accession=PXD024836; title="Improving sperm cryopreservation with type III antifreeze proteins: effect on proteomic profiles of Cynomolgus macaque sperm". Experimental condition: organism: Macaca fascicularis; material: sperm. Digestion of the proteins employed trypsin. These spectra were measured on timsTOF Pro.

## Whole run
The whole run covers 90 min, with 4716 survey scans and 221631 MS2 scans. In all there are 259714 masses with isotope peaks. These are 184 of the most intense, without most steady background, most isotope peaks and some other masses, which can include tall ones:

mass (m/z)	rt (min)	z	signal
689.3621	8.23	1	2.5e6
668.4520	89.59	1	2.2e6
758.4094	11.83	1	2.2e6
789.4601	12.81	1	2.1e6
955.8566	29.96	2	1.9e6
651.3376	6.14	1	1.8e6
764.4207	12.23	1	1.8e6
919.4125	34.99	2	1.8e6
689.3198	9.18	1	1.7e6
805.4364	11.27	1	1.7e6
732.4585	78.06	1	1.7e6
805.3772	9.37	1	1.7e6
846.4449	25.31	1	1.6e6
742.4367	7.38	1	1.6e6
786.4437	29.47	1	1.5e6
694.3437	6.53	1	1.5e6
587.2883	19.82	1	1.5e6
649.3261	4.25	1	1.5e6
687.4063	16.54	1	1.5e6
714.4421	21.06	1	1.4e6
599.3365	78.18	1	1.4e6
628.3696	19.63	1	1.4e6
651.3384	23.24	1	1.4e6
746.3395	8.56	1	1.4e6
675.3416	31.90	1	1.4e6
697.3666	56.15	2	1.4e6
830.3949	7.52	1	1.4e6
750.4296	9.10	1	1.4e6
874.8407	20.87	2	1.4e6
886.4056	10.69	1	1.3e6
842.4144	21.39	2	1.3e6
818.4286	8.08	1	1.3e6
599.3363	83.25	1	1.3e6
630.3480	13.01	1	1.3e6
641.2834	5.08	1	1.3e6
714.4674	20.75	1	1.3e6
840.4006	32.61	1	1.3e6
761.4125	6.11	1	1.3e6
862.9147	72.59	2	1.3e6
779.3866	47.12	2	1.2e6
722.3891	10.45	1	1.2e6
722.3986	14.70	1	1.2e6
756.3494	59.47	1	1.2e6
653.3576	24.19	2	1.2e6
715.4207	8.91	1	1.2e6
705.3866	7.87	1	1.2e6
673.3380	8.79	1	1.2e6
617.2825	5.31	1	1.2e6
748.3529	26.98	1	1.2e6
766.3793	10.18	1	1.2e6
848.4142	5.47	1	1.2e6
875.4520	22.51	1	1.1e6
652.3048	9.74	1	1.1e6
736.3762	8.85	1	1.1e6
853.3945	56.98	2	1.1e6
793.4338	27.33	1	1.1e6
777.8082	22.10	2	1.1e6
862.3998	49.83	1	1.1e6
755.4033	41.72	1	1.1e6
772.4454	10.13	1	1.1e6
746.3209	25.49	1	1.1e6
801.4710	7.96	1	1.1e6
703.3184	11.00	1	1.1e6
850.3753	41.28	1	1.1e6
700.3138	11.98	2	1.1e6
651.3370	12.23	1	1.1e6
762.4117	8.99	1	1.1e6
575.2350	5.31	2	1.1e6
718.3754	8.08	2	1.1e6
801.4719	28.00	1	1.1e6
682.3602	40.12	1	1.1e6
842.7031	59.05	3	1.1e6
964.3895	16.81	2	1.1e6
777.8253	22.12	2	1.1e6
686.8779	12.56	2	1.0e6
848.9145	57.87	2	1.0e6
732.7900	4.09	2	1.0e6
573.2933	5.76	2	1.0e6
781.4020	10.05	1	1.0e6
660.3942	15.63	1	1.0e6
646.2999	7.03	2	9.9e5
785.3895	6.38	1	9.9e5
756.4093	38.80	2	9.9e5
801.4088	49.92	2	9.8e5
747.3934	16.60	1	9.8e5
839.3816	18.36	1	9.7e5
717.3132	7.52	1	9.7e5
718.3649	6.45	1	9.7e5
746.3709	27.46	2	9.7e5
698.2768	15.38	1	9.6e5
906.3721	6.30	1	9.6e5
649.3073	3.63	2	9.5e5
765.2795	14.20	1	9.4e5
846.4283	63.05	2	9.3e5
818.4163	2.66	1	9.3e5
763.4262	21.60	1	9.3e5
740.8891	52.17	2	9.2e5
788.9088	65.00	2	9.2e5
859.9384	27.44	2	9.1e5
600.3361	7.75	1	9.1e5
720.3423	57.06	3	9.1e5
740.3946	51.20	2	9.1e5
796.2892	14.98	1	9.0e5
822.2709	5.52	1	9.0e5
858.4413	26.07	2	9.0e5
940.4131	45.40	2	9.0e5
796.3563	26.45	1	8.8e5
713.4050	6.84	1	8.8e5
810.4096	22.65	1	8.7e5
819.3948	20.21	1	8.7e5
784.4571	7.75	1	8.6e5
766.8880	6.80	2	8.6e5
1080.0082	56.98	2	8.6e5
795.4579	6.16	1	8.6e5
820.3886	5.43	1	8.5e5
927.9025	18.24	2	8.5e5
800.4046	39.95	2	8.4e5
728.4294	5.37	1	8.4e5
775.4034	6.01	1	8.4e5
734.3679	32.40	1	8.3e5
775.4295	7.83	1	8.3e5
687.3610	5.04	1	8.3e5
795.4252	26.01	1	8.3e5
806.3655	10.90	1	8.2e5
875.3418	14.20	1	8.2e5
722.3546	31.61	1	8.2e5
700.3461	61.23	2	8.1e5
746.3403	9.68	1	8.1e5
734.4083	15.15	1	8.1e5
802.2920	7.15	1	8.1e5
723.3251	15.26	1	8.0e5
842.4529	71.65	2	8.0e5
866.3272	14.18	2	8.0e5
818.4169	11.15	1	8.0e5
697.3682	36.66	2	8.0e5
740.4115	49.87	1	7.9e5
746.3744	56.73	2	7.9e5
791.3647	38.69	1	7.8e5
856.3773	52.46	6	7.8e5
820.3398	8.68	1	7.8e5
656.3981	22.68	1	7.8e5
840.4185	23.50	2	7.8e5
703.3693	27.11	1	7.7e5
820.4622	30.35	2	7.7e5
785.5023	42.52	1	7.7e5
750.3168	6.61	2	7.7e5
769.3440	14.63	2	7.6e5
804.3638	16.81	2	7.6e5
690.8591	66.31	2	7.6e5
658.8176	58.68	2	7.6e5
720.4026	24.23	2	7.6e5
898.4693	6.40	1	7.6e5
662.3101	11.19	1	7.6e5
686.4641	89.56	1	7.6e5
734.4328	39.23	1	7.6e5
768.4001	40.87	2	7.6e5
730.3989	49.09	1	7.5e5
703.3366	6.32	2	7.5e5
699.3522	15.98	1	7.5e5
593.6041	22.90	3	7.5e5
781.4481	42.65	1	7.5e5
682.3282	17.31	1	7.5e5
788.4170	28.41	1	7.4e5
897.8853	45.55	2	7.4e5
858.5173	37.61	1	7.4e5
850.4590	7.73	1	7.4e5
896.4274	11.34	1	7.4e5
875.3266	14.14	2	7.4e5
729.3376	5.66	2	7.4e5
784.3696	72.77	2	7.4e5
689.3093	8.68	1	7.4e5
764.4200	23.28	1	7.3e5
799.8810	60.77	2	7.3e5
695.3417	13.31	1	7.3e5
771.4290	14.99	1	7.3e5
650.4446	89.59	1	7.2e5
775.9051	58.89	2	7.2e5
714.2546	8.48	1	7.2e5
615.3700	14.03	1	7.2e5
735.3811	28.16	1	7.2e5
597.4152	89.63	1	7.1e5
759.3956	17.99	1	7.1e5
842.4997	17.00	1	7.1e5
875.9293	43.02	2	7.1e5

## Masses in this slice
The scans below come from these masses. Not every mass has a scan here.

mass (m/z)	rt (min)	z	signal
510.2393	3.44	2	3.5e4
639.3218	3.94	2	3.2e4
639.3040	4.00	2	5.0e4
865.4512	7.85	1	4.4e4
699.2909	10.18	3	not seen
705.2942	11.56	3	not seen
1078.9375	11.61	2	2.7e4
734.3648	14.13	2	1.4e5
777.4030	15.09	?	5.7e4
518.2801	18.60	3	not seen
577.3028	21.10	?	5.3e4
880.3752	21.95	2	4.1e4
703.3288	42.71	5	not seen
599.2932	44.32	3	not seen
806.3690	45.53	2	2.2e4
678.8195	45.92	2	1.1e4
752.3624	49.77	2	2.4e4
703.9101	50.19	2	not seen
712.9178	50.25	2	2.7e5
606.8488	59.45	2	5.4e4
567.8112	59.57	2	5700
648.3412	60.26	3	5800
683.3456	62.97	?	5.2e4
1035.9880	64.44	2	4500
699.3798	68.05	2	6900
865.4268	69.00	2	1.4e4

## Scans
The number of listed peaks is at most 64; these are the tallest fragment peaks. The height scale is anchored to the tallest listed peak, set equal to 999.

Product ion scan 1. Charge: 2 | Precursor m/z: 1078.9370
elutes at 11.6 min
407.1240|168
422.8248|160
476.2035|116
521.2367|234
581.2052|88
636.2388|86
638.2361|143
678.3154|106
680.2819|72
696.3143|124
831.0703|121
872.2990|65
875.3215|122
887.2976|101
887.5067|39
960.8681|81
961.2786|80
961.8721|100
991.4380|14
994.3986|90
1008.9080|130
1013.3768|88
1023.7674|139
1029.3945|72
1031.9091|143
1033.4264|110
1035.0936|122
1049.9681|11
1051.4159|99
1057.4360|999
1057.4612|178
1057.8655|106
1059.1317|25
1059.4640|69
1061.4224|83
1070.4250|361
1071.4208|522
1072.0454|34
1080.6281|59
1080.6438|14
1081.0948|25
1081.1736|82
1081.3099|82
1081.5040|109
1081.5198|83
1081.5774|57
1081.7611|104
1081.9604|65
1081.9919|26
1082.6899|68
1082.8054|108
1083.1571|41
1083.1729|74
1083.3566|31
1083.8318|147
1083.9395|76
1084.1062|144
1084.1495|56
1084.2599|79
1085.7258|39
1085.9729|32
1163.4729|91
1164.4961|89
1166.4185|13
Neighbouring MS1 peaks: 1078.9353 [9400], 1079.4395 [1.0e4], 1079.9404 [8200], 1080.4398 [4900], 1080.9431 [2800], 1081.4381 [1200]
Marked peaks: y4 at 476.2035, y5 at 636.2388, b5-NH3 at 680.2819, y14(2+) at 875.3215, y15(2+) at 960.8681, y8 at 991.4380, b7 at 994.3986, y16(2+) at 1029.3945, b8-H2O at 1033.4264, b8 at 1051.4159, precursor-NH3(2+) at 1070.4250, y10 at 1163.4729, b9 at 1166.4185
Peptide: VHK(+43.01)EC(+57.02)C(+57.02)HGDLLEC(+57.02)ADDR
Chance of being right: 65%
Not ruled out: other, 35%

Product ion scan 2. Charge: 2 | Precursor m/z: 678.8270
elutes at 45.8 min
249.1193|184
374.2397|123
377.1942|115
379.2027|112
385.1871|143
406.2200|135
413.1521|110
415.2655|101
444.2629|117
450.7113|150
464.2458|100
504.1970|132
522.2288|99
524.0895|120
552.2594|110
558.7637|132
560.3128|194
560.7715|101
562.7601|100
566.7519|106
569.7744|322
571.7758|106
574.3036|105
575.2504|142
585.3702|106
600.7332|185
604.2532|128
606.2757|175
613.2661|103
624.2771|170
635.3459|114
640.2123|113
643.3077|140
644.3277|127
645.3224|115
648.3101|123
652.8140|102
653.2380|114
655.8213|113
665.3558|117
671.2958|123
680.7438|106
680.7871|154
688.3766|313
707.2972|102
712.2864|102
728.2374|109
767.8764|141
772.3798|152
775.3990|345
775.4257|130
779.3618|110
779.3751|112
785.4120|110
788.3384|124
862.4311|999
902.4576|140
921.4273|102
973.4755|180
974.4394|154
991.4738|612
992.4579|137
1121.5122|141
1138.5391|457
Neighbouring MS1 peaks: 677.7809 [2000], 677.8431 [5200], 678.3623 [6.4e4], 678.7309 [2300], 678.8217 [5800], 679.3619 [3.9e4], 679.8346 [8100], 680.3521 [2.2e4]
Marked peaks: y3 at 374.2397, y6-H2O(2+) at 379.2027, y4 at 560.3128, y9-H2O(2+) at 560.7715, y9(2+) at 569.7744, y10(2+) at 643.3077, y5 at 688.3766, y6 at 775.3990, y7 at 862.4311, y8-NH3 at 974.4394, y8 at 991.4738, y9-NH3 at 1121.5122, y9 at 1138.5391
Peptide: AFFESSQWNIK
Chance of being right: 99%

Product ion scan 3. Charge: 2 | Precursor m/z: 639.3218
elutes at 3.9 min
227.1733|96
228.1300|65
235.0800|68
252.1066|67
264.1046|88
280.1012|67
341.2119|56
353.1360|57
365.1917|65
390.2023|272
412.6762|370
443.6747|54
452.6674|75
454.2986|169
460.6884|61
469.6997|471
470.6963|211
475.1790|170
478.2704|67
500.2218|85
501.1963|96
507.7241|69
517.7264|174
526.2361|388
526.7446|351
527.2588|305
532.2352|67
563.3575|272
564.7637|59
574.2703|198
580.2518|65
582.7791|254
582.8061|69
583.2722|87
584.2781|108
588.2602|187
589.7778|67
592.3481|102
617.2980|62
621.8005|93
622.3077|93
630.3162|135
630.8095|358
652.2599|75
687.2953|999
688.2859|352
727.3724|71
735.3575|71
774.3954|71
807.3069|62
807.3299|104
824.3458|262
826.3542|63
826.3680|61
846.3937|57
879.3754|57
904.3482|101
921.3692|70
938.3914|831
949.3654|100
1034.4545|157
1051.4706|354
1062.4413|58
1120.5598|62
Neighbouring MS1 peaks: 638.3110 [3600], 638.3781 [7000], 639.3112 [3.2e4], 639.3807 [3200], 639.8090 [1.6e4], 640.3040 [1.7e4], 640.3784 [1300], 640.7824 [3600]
Marked peaks: b2 at 227.1733, int(IN) at 228.1300, int(NH) at 252.1066, int(LIN) at 341.2119, y3 at 390.2023, y6(2+) at 412.6762, b4 at 454.2986, y7-H2O(2+) at 460.6884, y7(2+) at 469.6997, int(LINH) at 478.2704, y8-NH3(2+) at 517.7264, y8(2+) at 526.2361, y4 at 527.2588, y9-NH3(2+) at 574.2703, y9(2+) at 582.7791, precursor-H2O(2+) at 630.3162, precursor-NH3(2+) at 630.8095, y5 at 687.2953, y6-NH3 at 807.3299, y6 at 824.3458, y7-NH3 at 921.3692, y7 at 938.3914, y8-NH3 at 1034.4545, y8 at 1051.4706
Peptide: ILINHC(+57.02)HTNR
Chance of being right: 99%

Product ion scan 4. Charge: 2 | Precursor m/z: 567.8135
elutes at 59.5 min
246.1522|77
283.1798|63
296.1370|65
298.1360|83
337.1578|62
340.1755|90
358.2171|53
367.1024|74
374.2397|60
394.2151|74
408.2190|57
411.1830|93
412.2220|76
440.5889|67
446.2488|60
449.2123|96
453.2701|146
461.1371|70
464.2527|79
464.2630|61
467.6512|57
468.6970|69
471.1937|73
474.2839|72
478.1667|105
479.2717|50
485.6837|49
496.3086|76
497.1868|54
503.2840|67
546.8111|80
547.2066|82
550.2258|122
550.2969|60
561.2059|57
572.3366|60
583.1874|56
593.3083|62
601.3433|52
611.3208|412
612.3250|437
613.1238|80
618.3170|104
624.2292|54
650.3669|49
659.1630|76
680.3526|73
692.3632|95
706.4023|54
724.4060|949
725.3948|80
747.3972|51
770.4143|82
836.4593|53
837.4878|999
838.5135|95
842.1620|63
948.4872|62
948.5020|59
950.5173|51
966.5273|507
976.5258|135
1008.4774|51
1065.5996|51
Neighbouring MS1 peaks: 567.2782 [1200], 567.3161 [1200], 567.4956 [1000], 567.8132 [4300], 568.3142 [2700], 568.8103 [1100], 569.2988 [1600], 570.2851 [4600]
Marked peaks: y2 at 246.1522, b3 at 298.1360, int(LLF) at 374.2397, y4-H2O at 446.2488, y4 at 464.2527, int(ELLF) at 503.2840, y5 at 611.3208, y6 at 724.4060, int(PELLFF) at 747.3972, y7 at 837.4878, y8 at 966.5273
Peptide: APELLFFAAR
Chance of being right: 99%

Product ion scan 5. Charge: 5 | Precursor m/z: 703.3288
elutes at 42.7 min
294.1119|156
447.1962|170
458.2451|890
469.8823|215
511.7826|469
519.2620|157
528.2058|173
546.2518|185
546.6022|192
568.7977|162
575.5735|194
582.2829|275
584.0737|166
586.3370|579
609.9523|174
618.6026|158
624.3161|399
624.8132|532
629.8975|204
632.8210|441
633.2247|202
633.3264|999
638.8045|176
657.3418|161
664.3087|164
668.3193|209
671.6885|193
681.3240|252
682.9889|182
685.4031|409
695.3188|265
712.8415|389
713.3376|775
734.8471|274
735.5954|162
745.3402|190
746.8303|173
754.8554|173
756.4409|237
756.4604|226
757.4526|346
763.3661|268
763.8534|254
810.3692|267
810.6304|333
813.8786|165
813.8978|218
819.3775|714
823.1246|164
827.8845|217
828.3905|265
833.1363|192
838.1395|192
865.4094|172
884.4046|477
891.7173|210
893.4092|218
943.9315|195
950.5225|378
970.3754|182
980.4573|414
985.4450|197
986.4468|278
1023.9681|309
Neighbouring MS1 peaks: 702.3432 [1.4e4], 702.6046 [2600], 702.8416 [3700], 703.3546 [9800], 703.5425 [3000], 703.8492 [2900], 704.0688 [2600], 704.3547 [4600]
Marked peaks: y3 at 458.2451, y10(2+) at 568.7977, y4 at 586.3370, y11-NH3(2+) at 624.3161, y11-NH3(2+) 13C at 624.8132, y11(2+) at 632.8210, b11(2+) at 668.3193, y18(3+) at 682.9889, y5 at 685.4031, y12(2+) at 712.8415, y13-NH3(2+) at 754.8554, y6 at 756.4604, y13(2+) at 763.3661, y14(2+) at 813.8978, b14-NH3(2+) at 819.3775, b14(2+) at 827.8845, b14(2+) 13C at 828.3905, b15-H2O(2+) at 884.4046, b15(2+) at 893.4092, b16(2+) at 943.9315, y8 at 950.5225, y17(2+) at 980.4573, b17-H2O(2+) at 985.4450, y18(2+) at 1023.9681
Peptide: FQGLQHLLC(+57.02)THMSTMTTTC(+57.02)QDAGHAVKPWR
Chance of being right: 90%

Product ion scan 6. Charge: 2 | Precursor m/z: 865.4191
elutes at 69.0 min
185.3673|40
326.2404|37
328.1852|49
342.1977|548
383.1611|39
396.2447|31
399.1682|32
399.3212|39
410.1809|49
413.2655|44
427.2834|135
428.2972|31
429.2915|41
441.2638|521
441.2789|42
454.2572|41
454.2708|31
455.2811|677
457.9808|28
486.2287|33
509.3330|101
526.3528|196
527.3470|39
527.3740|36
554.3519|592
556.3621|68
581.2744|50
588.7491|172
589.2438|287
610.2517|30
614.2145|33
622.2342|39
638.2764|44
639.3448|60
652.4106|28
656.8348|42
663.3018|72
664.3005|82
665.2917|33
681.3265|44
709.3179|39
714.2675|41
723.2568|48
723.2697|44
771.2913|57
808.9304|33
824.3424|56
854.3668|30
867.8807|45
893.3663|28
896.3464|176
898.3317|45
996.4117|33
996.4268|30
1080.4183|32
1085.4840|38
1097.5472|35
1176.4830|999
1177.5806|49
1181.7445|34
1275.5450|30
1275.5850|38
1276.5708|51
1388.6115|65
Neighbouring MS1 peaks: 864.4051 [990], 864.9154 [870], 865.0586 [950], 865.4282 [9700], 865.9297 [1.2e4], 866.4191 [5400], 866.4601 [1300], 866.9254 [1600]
Marked peaks: int(DLV) at 328.1852, b3 at 342.1977, int(GSTH) at 383.1611, a4 at 427.2834, int(IDLV) at 441.2638, b4 at 455.2811, a5 at 526.3528, b5 at 554.3519, y10(2+) at 588.7491, y11(2+) at 638.2764, y6 at 663.3018, y8 at 893.3663, y10 at 1176.4830, y11 at 1275.5450, y12 at 1388.6115
Peptide: IIDLVPWDDGSTHVY
Chance of being right: 70%
Not ruled out: other, 30%

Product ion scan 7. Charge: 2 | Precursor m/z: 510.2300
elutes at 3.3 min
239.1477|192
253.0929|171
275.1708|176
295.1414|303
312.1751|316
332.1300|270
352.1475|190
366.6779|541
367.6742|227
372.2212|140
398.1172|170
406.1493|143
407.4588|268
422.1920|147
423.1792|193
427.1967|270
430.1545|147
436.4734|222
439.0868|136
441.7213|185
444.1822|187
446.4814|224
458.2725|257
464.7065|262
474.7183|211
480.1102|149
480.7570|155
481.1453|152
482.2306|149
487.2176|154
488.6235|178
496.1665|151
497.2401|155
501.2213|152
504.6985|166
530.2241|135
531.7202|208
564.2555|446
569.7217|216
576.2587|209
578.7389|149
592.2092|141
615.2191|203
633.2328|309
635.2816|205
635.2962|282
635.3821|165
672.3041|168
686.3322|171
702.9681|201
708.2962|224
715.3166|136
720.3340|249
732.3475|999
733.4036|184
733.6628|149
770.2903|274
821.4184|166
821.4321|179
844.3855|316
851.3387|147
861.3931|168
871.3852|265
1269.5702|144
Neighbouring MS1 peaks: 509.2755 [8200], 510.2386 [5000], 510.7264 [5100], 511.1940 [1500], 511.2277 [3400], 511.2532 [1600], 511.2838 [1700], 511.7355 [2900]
Marked peaks: y2 at 312.1751, y6(2+) at 366.6779, y7-H2O(2+) at 422.1920, b8(2+) at 423.1792, y3 at 427.1967, y8(2+) at 474.7183, precursor-H2O(2+) at 501.2213, y4 at 564.2555, y5 at 635.2962, b7 at 708.2962, y6-NH3 at 715.3166, y6 at 732.3475, y7 at 861.3931
Peptide: ASEPAHDHR
Chance of being right: 99%

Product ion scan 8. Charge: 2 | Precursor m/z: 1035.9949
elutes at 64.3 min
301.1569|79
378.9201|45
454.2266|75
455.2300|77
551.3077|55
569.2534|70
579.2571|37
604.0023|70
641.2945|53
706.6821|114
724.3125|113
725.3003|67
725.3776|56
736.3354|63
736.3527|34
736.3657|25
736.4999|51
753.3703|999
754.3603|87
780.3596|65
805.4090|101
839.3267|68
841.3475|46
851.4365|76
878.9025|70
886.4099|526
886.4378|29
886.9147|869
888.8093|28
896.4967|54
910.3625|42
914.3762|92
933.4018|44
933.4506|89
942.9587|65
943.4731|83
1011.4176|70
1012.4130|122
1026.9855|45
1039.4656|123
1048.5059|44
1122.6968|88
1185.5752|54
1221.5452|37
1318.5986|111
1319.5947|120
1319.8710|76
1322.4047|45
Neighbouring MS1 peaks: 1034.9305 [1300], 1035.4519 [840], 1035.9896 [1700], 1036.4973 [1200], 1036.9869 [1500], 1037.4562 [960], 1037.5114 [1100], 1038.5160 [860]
Marked peaks: int(IPEN) at 454.2266, y6 at 724.3125, a7 at 725.3776, b7-NH3 at 736.3527, b7 at 753.3703, y7 at 839.3267, y16(2+) at 886.4099, y16(2+) 13C at 886.9147, y8 at 910.3625, y17(2+) at 942.9587, y9 at 1011.4176, precursor-H2O(2+) at 1026.9855, y11 at 1221.5452, y12 at 1318.5986, y12 13C at 1319.5947
Peptide: DAIPENLPPLTADFAEDKD
Chance of being right: 90%

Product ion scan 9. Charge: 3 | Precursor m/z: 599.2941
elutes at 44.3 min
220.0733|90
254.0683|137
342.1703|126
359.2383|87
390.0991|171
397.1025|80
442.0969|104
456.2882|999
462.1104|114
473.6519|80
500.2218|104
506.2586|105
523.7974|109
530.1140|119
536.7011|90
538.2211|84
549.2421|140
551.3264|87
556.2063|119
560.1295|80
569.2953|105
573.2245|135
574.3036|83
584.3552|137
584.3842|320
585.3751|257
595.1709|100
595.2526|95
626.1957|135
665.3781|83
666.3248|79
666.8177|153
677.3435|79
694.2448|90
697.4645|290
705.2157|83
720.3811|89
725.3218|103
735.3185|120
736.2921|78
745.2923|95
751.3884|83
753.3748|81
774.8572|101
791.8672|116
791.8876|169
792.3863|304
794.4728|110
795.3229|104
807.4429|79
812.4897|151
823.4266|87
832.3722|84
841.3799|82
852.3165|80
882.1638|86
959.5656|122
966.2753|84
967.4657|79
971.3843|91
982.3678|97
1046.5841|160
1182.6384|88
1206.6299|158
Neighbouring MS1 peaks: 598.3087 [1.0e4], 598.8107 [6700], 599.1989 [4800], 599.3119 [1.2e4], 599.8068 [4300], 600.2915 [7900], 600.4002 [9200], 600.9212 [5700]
Marked peaks: y3 at 359.2383, y4 at 456.2882, y9(2+) at 523.7974, b5-NH3 at 573.2245, y5 at 584.3842, y6 at 697.4645, y13(2+) at 791.8876, y13(2+) 13C at 792.3863, y7-H2O at 794.4728, y7 at 812.4897, y8 at 959.5656, y9 at 1046.5841, y10 at 1206.6299
Peptide: VNFNDC(+57.02)SFDLKPLAR
Chance of being right: 99%

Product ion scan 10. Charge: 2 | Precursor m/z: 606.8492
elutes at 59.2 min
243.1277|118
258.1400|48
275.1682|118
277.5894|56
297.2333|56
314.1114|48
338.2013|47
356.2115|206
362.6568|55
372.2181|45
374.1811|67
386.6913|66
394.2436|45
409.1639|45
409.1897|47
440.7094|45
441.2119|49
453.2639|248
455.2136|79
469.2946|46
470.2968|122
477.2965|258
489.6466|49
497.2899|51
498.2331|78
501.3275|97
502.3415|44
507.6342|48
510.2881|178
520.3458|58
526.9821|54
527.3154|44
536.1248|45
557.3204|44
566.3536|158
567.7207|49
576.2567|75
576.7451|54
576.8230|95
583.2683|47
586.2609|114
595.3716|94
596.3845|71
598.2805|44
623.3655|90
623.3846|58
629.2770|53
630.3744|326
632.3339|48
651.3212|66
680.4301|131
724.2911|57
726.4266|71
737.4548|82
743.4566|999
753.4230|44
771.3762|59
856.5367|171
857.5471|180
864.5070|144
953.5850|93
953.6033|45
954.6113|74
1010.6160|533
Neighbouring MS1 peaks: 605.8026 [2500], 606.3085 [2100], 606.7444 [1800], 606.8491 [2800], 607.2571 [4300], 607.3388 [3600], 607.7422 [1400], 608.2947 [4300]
Marked peaks: y2-NH3 at 258.1400, y2 at 275.1682, int(ILE-H2O) at 338.2013, int(ILE) at 356.2115, int(PILE) at 453.2639, int(ILEI) at 469.2946, y8(2+) at 477.2965, y9-NH3(2+) at 497.2899, y4 at 501.3275, y5 at 630.3744, y6-NH3 at 726.4266, y6 at 743.4566, y7 at 856.5367, y7 13C at 857.5471, y8 at 953.6033, y9 at 1010.6160
Peptide: AMGPILEILQK
Chance of being right: 99%

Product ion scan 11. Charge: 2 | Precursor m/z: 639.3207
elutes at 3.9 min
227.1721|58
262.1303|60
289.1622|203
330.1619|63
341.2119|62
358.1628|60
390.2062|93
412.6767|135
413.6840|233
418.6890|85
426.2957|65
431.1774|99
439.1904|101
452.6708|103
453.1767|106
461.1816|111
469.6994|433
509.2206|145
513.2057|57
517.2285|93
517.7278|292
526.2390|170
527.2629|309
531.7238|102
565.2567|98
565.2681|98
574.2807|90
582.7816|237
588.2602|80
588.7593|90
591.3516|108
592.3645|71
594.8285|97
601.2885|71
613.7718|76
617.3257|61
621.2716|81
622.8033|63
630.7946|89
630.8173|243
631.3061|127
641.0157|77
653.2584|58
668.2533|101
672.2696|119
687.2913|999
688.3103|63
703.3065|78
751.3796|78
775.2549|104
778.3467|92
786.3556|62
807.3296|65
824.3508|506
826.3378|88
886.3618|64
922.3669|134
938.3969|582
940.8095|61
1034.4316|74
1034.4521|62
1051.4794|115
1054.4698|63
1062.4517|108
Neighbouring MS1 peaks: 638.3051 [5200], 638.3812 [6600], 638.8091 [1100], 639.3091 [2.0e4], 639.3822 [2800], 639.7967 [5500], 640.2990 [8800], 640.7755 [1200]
The same precursor as scan 3 and at about the same time. Recurring here: scan 3's y5, y6, y6(2+), y7, y7(2+), y8, y8(2+) and y9(2+).
Marked peaks: b2 at 227.1721, y2 at 289.1622, int(LIN) at 341.2119, y3 at 390.2062, y6(2+) at 412.6767, y7-NH3(2+) at 461.1816, y7(2+) at 469.6994, y8-H2O(2+) at 517.2285, y8-NH3(2+) at 517.7278, y8(2+) at 526.2390, y4 at 527.2629, y9-NH3(2+) at 574.2807, y9(2+) at 582.7816, b5 at 591.3516, precursor-NH3(2+) at 630.8173, y5 at 687.2913, b6 at 751.3796, y6-NH3 at 807.3296, y6 at 824.3508, y7 at 938.3969, y8-NH3 at 1034.4521, y8 at 1051.4794
Peptide: ILINHC(+57.02)HTNR
Chance of being right: 99%

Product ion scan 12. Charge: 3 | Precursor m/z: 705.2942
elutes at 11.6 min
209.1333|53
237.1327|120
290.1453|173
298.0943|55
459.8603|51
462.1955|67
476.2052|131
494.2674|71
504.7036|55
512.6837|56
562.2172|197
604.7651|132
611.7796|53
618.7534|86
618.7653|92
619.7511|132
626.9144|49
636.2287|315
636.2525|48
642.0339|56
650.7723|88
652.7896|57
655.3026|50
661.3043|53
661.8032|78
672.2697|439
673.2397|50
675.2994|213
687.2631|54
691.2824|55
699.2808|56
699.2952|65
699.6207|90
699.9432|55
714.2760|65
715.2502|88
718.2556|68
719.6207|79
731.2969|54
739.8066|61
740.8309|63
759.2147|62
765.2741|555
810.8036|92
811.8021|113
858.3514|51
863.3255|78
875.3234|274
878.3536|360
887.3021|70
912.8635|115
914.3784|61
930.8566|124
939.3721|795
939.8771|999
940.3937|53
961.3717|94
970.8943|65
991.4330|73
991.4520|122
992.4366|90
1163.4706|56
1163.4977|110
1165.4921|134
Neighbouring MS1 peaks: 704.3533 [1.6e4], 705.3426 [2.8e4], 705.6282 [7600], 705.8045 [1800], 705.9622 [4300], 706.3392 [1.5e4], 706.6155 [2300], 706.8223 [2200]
Marked peaks: a2 at 209.1333, b2 at 237.1327, y2 at 290.1453, int(C(+57.02)H) at 298.0943, y4 at 476.2052, b4 at 494.2674, b8(2+) at 504.7036, b9(2+) at 562.2172, b10(2+) at 618.7653, y5 at 636.2287, y11(2+) at 650.7723, y16(3+) at 672.2697, b11(2+) at 675.2994, precursor-H2O(3+) at 699.2952, precursor-NH3(3+) at 699.6207, b12-NH3(2+) at 731.2969, y6 at 765.2741, y13(2+) at 810.8036, y14(2+) at 875.3234, y7 at 878.3536, b15(2+) at 912.8635, y15-NH3(2+) at 930.8566, y15(2+) at 939.3721, y15(2+) 13C at 939.8771, b16-H2O(2+) at 961.3717, y8 at 991.4520, y10 at 1163.4977
Peptide: VHKEC(+57.02)C(+57.02)HGDLLEC(+57.02)ADDR
Chance of being right: 99%

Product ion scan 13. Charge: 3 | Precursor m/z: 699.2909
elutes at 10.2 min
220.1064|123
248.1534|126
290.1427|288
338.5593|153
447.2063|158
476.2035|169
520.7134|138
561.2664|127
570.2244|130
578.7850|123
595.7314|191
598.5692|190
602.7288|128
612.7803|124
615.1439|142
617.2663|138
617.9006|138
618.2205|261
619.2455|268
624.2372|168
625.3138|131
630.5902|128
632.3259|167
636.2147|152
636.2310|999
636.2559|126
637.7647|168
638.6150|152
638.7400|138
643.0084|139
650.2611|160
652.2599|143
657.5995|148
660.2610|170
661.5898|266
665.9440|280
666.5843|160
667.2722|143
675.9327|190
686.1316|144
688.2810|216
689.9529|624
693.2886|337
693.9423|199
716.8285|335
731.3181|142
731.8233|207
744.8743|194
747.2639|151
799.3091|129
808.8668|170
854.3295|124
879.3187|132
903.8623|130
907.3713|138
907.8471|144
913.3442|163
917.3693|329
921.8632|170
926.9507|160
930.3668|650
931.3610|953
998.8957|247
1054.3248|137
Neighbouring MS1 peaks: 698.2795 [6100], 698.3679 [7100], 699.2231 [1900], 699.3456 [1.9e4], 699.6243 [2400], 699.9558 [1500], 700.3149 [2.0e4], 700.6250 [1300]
Marked peaks: y2 at 290.1427, y4 at 476.2035, y5-H2O at 618.2205, y5 at 636.2310, precursor-H2O(3+) at 693.2886, y6 at 747.2639, b15(2+) at 903.8623, y15(2+) at 930.3668, y16(2+) at 998.8957
Peptide: VHKEC(+57.02)C(+57.02)HGDLLE(-18.01)C(+57.02)ADDR
Chance of being right: 30%
Not ruled out: VHKEC(+57.02)C(+57.02)HGD(-18.01)LLEC(+57.02)ADDR, 5%; other, 65%
The fragments leave the site open.

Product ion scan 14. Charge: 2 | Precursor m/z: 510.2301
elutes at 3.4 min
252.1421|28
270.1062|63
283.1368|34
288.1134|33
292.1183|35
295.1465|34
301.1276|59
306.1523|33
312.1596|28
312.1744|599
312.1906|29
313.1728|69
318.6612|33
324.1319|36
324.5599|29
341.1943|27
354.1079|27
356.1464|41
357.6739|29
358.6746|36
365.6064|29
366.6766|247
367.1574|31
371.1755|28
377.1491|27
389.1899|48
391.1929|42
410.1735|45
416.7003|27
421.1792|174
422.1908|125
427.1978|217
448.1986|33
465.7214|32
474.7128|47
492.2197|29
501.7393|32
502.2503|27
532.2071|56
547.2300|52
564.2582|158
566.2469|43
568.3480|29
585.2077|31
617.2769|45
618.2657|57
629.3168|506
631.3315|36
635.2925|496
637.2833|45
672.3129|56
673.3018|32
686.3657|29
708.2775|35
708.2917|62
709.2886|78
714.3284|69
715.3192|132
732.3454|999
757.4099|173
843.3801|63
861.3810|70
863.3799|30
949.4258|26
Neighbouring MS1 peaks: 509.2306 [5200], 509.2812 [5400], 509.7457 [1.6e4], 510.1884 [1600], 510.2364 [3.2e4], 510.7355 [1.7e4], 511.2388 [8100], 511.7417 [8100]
The same precursor as scan 7 and at about the same time. Shared peaks include scan 7's y2, y3, y4, y5, y6, y6(2+), y7 and y8(2+).
Marked peaks: b3-H2O at 270.1062, b3 at 288.1134, y2-NH3 at 295.1465, int(PAH) at 306.1523, y2 at 312.1744, y6-H2O(2+) at 357.6739, y6(2+) at 366.6766, b4-H2O at 367.1574, y3-NH3 at 410.1735, int(PAHD) at 421.1792, y7-H2O(2+) at 422.1908, y3 at 427.1978, y8(2+) at 474.7128, y4-NH3 at 547.2300, y4 at 564.2582, y5-H2O at 617.2769, y5-NH3 at 618.2657, y5 at 635.2925, b7 at 708.2917, y6-H2O at 714.3284, y6-NH3 at 715.3192, y6 at 732.3454, y7-H2O at 843.3801, y7 at 861.3810
Peptide: ASEPAHDHR
Chance of being right: 99%

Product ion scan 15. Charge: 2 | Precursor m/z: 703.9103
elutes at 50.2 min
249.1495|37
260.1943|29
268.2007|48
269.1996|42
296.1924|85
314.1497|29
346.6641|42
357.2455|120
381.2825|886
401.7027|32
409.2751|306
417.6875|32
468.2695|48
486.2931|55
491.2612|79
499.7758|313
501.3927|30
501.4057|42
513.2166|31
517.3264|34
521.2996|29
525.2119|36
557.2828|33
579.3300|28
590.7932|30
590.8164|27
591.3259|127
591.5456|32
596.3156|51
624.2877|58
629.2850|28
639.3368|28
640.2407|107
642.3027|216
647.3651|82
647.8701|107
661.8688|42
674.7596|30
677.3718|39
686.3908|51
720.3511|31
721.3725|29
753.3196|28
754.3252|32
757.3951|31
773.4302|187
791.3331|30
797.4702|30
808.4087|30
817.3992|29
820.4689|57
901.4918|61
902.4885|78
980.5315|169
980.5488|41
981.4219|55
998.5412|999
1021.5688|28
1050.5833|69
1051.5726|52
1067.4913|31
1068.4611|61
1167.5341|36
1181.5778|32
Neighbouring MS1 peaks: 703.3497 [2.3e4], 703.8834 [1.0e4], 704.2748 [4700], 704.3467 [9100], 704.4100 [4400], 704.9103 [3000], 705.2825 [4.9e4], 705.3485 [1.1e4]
Marked peaks: y2 at 260.1943, a3 at 268.2007, b3 at 296.1924, y3 at 357.2455, a4 at 381.2825, b4 at 409.2751, y4-H2O at 468.2695, y4 at 486.2931, y9-NH3(2+) at 491.2612, y9(2+) at 499.7758, y11(2+) at 590.8164, int(PQSSLE) at 642.3027, y12(2+) at 647.3651, y12(2+) 13C at 647.8701, y6 at 686.3908, y7 at 773.4302, y8 at 901.4918, y9-H2O at 980.5488, y9 at 998.5412, b10 at 1050.5833
Peptide: ILS(-18.01)IPQSSLEPLK
Chance of being right: 85%
Not ruled out: other, 15%

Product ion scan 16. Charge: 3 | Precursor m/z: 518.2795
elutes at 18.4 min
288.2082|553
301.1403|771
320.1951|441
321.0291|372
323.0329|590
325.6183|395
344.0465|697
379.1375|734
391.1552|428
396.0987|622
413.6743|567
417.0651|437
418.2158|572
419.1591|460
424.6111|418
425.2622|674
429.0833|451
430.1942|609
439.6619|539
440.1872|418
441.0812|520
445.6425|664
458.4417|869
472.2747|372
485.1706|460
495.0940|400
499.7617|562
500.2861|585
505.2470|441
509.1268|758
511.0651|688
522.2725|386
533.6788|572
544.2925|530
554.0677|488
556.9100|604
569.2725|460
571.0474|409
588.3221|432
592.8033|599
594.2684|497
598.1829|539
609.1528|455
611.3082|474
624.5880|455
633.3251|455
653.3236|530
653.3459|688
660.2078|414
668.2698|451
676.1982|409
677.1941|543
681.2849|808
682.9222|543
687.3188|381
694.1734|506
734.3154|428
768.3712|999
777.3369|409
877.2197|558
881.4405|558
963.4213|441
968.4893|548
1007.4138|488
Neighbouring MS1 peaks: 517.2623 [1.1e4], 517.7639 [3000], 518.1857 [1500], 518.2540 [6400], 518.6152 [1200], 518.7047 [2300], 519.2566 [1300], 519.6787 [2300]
Marked peaks: y3 at 425.2622, b4 at 472.2747, y4-NH3 at 522.2725, b11(2+) at 633.3251, y5 at 653.3459, y6 at 768.3712, y8 at 968.4893
Peptide: KLETLSLN(+0.98)NNHLR
Chance of being right: 55%
Not ruled out: other, 45%

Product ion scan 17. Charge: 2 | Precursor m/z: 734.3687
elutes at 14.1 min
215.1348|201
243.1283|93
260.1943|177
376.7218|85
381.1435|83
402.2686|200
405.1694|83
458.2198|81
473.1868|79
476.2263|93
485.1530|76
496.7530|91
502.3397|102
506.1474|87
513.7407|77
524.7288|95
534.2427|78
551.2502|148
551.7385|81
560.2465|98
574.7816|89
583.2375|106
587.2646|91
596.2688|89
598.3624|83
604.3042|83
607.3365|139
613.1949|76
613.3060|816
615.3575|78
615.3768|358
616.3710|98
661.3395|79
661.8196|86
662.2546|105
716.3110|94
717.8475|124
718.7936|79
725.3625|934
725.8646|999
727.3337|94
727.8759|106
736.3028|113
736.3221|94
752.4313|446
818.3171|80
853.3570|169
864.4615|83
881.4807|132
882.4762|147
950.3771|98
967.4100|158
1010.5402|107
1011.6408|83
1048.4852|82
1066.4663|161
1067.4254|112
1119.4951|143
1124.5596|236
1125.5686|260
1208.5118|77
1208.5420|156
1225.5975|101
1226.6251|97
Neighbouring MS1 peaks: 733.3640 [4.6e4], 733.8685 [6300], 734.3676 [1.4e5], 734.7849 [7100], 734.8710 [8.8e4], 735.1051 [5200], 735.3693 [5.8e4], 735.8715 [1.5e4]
Marked peaks: a2 at 215.1348, b2 at 243.1283, y2 at 260.1943, y7(2+) at 376.7218, y4 at 402.2686, int(ITDQ) at 458.2198, y9-NH3(2+) at 496.7530, b9-H2O(2+) at 524.7288, b10-H2O(2+) at 560.2465, b5 at 587.2646, b11-NH3(2+) at 596.2688, y6-NH3 at 598.3624, y11-H2O(2+) at 604.3042, y11(2+) at 613.3060, y6 at 615.3768, y12-NH3(2+) at 661.3395, b6 at 716.3110, precursor-H2O(2+) at 725.3625, precursor-NH3(2+) at 725.8646, y7 at 752.4313, b7 at 853.3570, y8-NH3 at 864.4615, y8 at 881.4807, y8 13C at 882.4762, b8-NH3 at 950.3771, b8 at 967.4100, b9 at 1066.4663, b10-H2O at 1119.4951, y10 at 1124.5596, y10 13C at 1125.5686, b11 at 1208.5420, y11 at 1225.5975
Peptide: EITDQEHNVAALK
Chance of being right: 99%

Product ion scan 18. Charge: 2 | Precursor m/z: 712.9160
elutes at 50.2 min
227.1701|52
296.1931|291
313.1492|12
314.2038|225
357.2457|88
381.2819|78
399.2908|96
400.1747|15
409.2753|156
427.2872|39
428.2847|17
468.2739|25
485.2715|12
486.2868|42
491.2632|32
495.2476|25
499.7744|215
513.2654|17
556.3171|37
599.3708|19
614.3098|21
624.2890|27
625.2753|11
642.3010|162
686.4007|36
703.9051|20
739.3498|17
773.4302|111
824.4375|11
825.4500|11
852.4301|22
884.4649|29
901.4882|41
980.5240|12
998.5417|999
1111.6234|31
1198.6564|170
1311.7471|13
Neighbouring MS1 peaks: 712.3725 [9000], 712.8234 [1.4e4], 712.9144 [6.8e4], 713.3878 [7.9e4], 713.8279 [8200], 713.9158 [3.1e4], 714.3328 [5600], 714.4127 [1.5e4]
Against scan 15, the neutral mass is about 18.01 Da heavier. Shared peaks include scan 15's y3, y4, y6, y7, y8, y9 and y9(2+). Moved by the same mass: scan 15's b3 to 314.2038, b4 to 427.2872.
Marked peaks: b2 at 227.1701, b3-H2O at 296.1931, int(PQS) at 313.1492, b3 at 314.2038, y3 at 357.2457, a4 at 399.2908, b4-H2O at 409.2753, b4 at 427.2872, y4-H2O at 468.2739, y4 at 486.2868, y9-NH3(2+) at 491.2632, y9(2+) at 499.7744, y10(2+) at 556.3171, y5 at 599.3708, int(PQSSLE) at 642.3010, y6 at 686.4007, precursor-H2O(2+) at 703.9051, y7 at 773.4302, y8-NH3 at 884.4649, y8 at 901.4882, y9-H2O at 980.5240, y9 at 998.5417, y10 at 1111.6234, y11 at 1198.6564, y12 at 1311.7471
Peptide: ILSIPQSSLEPLK
Chance of being right: 99%

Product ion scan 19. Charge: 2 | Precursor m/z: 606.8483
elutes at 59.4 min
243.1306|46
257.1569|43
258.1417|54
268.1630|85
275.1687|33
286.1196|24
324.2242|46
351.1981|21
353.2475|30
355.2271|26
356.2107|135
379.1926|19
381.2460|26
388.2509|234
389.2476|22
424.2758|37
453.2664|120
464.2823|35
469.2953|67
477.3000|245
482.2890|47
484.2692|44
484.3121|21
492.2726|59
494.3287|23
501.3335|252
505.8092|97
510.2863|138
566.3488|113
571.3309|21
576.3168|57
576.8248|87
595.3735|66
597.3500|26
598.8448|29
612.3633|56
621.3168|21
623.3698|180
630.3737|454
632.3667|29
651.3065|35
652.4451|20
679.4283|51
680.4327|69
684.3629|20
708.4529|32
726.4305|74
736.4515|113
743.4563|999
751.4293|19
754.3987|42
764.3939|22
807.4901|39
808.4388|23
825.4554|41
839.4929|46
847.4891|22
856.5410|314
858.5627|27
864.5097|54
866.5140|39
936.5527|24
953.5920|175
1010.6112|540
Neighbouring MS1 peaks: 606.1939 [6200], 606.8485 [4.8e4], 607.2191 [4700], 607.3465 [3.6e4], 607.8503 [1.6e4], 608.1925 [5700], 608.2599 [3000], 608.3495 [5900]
Same precursor as scan 10 and at about the same time. Recurring here: that scan's y2, y4, y5, y6, y7, y8, y8(2+) and y9.
Marked peaks: int(LE) at 243.1306, y2-H2O at 257.1569, y2-NH3 at 258.1417, int(GPI) at 268.1630, y2 at 275.1687, int(MGP) at 286.1196, int(PIL) at 324.2242, int(ILQ) at 355.2271, int(GPIL) at 381.2460, y3 at 388.2509, int(PILE) at 453.2664, int(ILEI) at 469.2953, y8(2+) at 477.3000, int(EILQ) at 484.2692, y4-NH3 at 484.3121, y4 at 501.3335, y9(2+) at 505.8092, int(PILEI) at 566.3488, y10(2+) at 571.3309, y5-H2O at 612.3633, y5 at 630.3737, int(PILEIL) at 679.4283, y6-NH3 at 726.4305, y6 at 743.4563, y7 at 856.5410, y8 at 953.5920, y9 at 1010.6112
Peptide: AMGPILEILQK
Chance of being right: 99%

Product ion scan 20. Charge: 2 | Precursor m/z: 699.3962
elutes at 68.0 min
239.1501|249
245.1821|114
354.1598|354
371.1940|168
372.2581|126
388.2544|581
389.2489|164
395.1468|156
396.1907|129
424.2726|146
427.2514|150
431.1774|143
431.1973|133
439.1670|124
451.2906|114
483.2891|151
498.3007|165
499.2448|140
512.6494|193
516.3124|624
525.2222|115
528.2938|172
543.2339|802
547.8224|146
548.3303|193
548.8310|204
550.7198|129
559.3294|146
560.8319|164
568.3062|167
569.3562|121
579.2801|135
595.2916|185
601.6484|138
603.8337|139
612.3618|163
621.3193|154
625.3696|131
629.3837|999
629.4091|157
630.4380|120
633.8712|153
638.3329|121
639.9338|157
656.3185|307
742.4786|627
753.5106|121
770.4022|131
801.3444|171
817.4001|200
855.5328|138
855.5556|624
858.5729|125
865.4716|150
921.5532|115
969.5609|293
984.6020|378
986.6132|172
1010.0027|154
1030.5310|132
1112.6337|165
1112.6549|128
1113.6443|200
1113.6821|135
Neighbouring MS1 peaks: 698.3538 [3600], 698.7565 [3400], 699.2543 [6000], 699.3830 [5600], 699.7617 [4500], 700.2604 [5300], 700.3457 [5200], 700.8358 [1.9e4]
Marked peaks: y3 at 388.2544, b4-H2O at 396.1907, int(LQLQ) at 483.2891, y4-H2O at 498.3007, y4 at 516.3124, b5-H2O at 525.2222, b5 at 543.2339, y9-H2O(2+) at 547.8224, y9-NH3(2+) at 548.3303, y9-NH3(2+) 13C at 548.8310, y5-NH3 at 612.3618, y5 at 629.4091, y11-H2O(2+) at 633.8712, b6 at 656.3185, y6 at 742.4786, y7 at 855.5556, b8-NH3 at 865.4716, y8 at 984.6020, y9 at 1112.6549
Peptide: (+42.01)-AATQELLLQLQK
Chance of being right: 99%

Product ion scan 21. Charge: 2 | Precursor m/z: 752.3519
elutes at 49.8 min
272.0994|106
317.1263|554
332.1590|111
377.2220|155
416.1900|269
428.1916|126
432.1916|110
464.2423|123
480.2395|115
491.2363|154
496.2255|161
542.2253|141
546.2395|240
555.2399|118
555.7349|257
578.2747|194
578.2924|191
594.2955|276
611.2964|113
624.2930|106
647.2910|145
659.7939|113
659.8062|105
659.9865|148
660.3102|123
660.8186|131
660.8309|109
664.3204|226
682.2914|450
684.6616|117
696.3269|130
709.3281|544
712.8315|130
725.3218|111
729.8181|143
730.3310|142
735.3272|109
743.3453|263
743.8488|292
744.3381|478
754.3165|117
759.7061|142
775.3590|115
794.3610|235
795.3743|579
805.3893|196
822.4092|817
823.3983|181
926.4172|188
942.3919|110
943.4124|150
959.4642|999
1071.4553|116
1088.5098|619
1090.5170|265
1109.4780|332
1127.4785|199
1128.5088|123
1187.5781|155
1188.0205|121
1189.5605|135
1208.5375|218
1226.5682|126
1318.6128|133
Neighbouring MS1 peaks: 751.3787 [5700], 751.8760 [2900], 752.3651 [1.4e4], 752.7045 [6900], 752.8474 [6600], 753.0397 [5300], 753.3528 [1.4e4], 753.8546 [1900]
Marked peaks: b3 at 317.1263, y3 at 377.2220, b4 at 416.1900, y4 at 464.2423, y8(2+) at 480.2395, int(HLMN) at 496.2255, b10-H2O(2+) at 555.2399, b10-NH3(2+) at 555.7349, y5 at 578.2924, y10(2+) at 594.2955, y11(2+) at 659.8062, y11(2+) 13C at 660.3102, b6 at 682.2914, y6 at 709.3281, precursor-H2O(2+) at 743.3453, precursor-NH3(2+) at 743.8488, b7 at 795.3743, y7-NH3 at 805.3893, y7 at 822.4092, b8 at 926.4172, y8 at 959.4642, y9 at 1088.5098, b10-H2O at 1109.4780, b10 at 1127.4785, y10 at 1187.5781, b11-H2O at 1208.5375, b11 at 1226.5682, y11 at 1318.6128
Peptide: GQMVEHLMNSVMK
Chance of being right: 99%

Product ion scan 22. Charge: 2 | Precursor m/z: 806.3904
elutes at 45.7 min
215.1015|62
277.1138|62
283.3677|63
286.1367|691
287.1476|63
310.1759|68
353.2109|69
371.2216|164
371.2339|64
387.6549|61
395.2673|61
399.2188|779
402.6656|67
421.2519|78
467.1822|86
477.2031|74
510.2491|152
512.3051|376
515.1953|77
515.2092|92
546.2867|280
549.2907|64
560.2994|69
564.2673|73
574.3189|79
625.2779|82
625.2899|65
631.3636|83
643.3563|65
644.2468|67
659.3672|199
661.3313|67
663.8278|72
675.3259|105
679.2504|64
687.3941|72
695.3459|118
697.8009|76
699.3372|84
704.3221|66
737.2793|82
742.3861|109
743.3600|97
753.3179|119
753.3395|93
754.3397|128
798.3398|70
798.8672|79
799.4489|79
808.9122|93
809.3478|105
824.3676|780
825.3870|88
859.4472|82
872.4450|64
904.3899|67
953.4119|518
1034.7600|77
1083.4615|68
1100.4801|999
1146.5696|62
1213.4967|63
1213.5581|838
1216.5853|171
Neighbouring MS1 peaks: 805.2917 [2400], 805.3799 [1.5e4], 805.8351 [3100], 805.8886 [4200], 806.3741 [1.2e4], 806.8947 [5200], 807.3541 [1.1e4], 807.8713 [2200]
Marked peaks: b2 at 215.1015, int(FE) at 277.1138, b3 at 286.1367, y2 at 310.1759, b4 at 399.2188, y8(2+) at 477.2031, y4 at 510.2491, b5 at 512.3051, y5 at 625.2779, b6 at 659.3672, y11(2+) at 663.8278, y12(2+) at 699.3372, y6 at 753.3395, y7 at 824.3676, b8 at 859.4472, y8 at 953.4119, y9-NH3 at 1083.4615, y9 at 1100.4801, y10 at 1213.5581
Peptide: VDAIIFEAQDAEYK
Chance of being right: 99%

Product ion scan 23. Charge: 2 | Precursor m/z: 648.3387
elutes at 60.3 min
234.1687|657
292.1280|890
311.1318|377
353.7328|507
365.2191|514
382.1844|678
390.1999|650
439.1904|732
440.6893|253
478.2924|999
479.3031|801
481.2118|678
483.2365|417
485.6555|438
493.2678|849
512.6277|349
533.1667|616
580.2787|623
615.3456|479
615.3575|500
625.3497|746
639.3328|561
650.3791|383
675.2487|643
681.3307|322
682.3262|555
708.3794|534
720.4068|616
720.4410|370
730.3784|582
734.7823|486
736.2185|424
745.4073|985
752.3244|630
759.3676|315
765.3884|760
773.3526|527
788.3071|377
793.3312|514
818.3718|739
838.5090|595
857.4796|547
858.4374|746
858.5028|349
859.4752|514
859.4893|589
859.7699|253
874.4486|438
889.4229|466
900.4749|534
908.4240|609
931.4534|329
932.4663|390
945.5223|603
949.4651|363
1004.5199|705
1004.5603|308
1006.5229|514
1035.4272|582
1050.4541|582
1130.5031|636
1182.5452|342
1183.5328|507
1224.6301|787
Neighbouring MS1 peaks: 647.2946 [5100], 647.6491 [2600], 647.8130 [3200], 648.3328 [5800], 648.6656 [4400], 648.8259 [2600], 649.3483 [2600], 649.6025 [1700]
Marked peaks: b3 at 292.1280, y3 at 365.2191, b4 at 439.1904, y4 at 478.2924, y5 at 615.3575, precursor-H2O(2+) at 639.3328, b6 at 681.3307, b7 at 818.3718, y7 at 857.4796, b8 at 931.4534, y8 at 1004.5603, y10 at 1224.6301
Peptide: AGYFLEHLAFK
Chance of being right: 98%

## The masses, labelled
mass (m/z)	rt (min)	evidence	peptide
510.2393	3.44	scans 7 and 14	ASEPAHDHR
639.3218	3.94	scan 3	ILINHC(+57.02)HTNR
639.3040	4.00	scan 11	ILINHC(+57.02)HTNR
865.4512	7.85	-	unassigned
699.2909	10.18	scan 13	VHKEC(+57.02)C(+57.02)HGDLLE(-18.01)C(+57.02)ADDR (only a guess)
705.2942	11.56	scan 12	VHKEC(+57.02)C(+57.02)HGDLLEC(+57.02)ADDR
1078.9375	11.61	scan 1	VHK(+43.01)EC(+57.02)C(+57.02)HGDLLEC(+57.02)ADDR (uncertain)
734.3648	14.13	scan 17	EITDQEHNVAALK
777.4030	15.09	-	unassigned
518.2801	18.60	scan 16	KLETLSLN(+0.98)NNHLR (uncertain)
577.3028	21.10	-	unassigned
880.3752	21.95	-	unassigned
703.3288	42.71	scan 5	FQGLQHLLC(+57.02)THMSTMTTTC(+57.02)QDAGHAVKPWR
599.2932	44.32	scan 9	VNFNDC(+57.02)SFDLKPLAR
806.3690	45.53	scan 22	VDAIIFEAQDAEYK
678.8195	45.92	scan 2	AFFESSQWNIK
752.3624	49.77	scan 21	GQMVEHLMNSVMK
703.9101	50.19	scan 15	ILS(-18.01)IPQSSLEPLK
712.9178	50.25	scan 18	ILSIPQSSLEPLK
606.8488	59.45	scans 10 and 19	AMGPILEILQK
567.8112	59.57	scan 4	APELLFFAAR
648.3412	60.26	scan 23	AGYFLEHLAFK
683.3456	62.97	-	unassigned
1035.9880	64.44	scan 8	DAIPENLPPLTADFAEDKD
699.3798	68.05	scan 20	(+42.01)-AATQELLLQLQK
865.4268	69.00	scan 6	IIDLVPWDDGSTHVY (uncertain)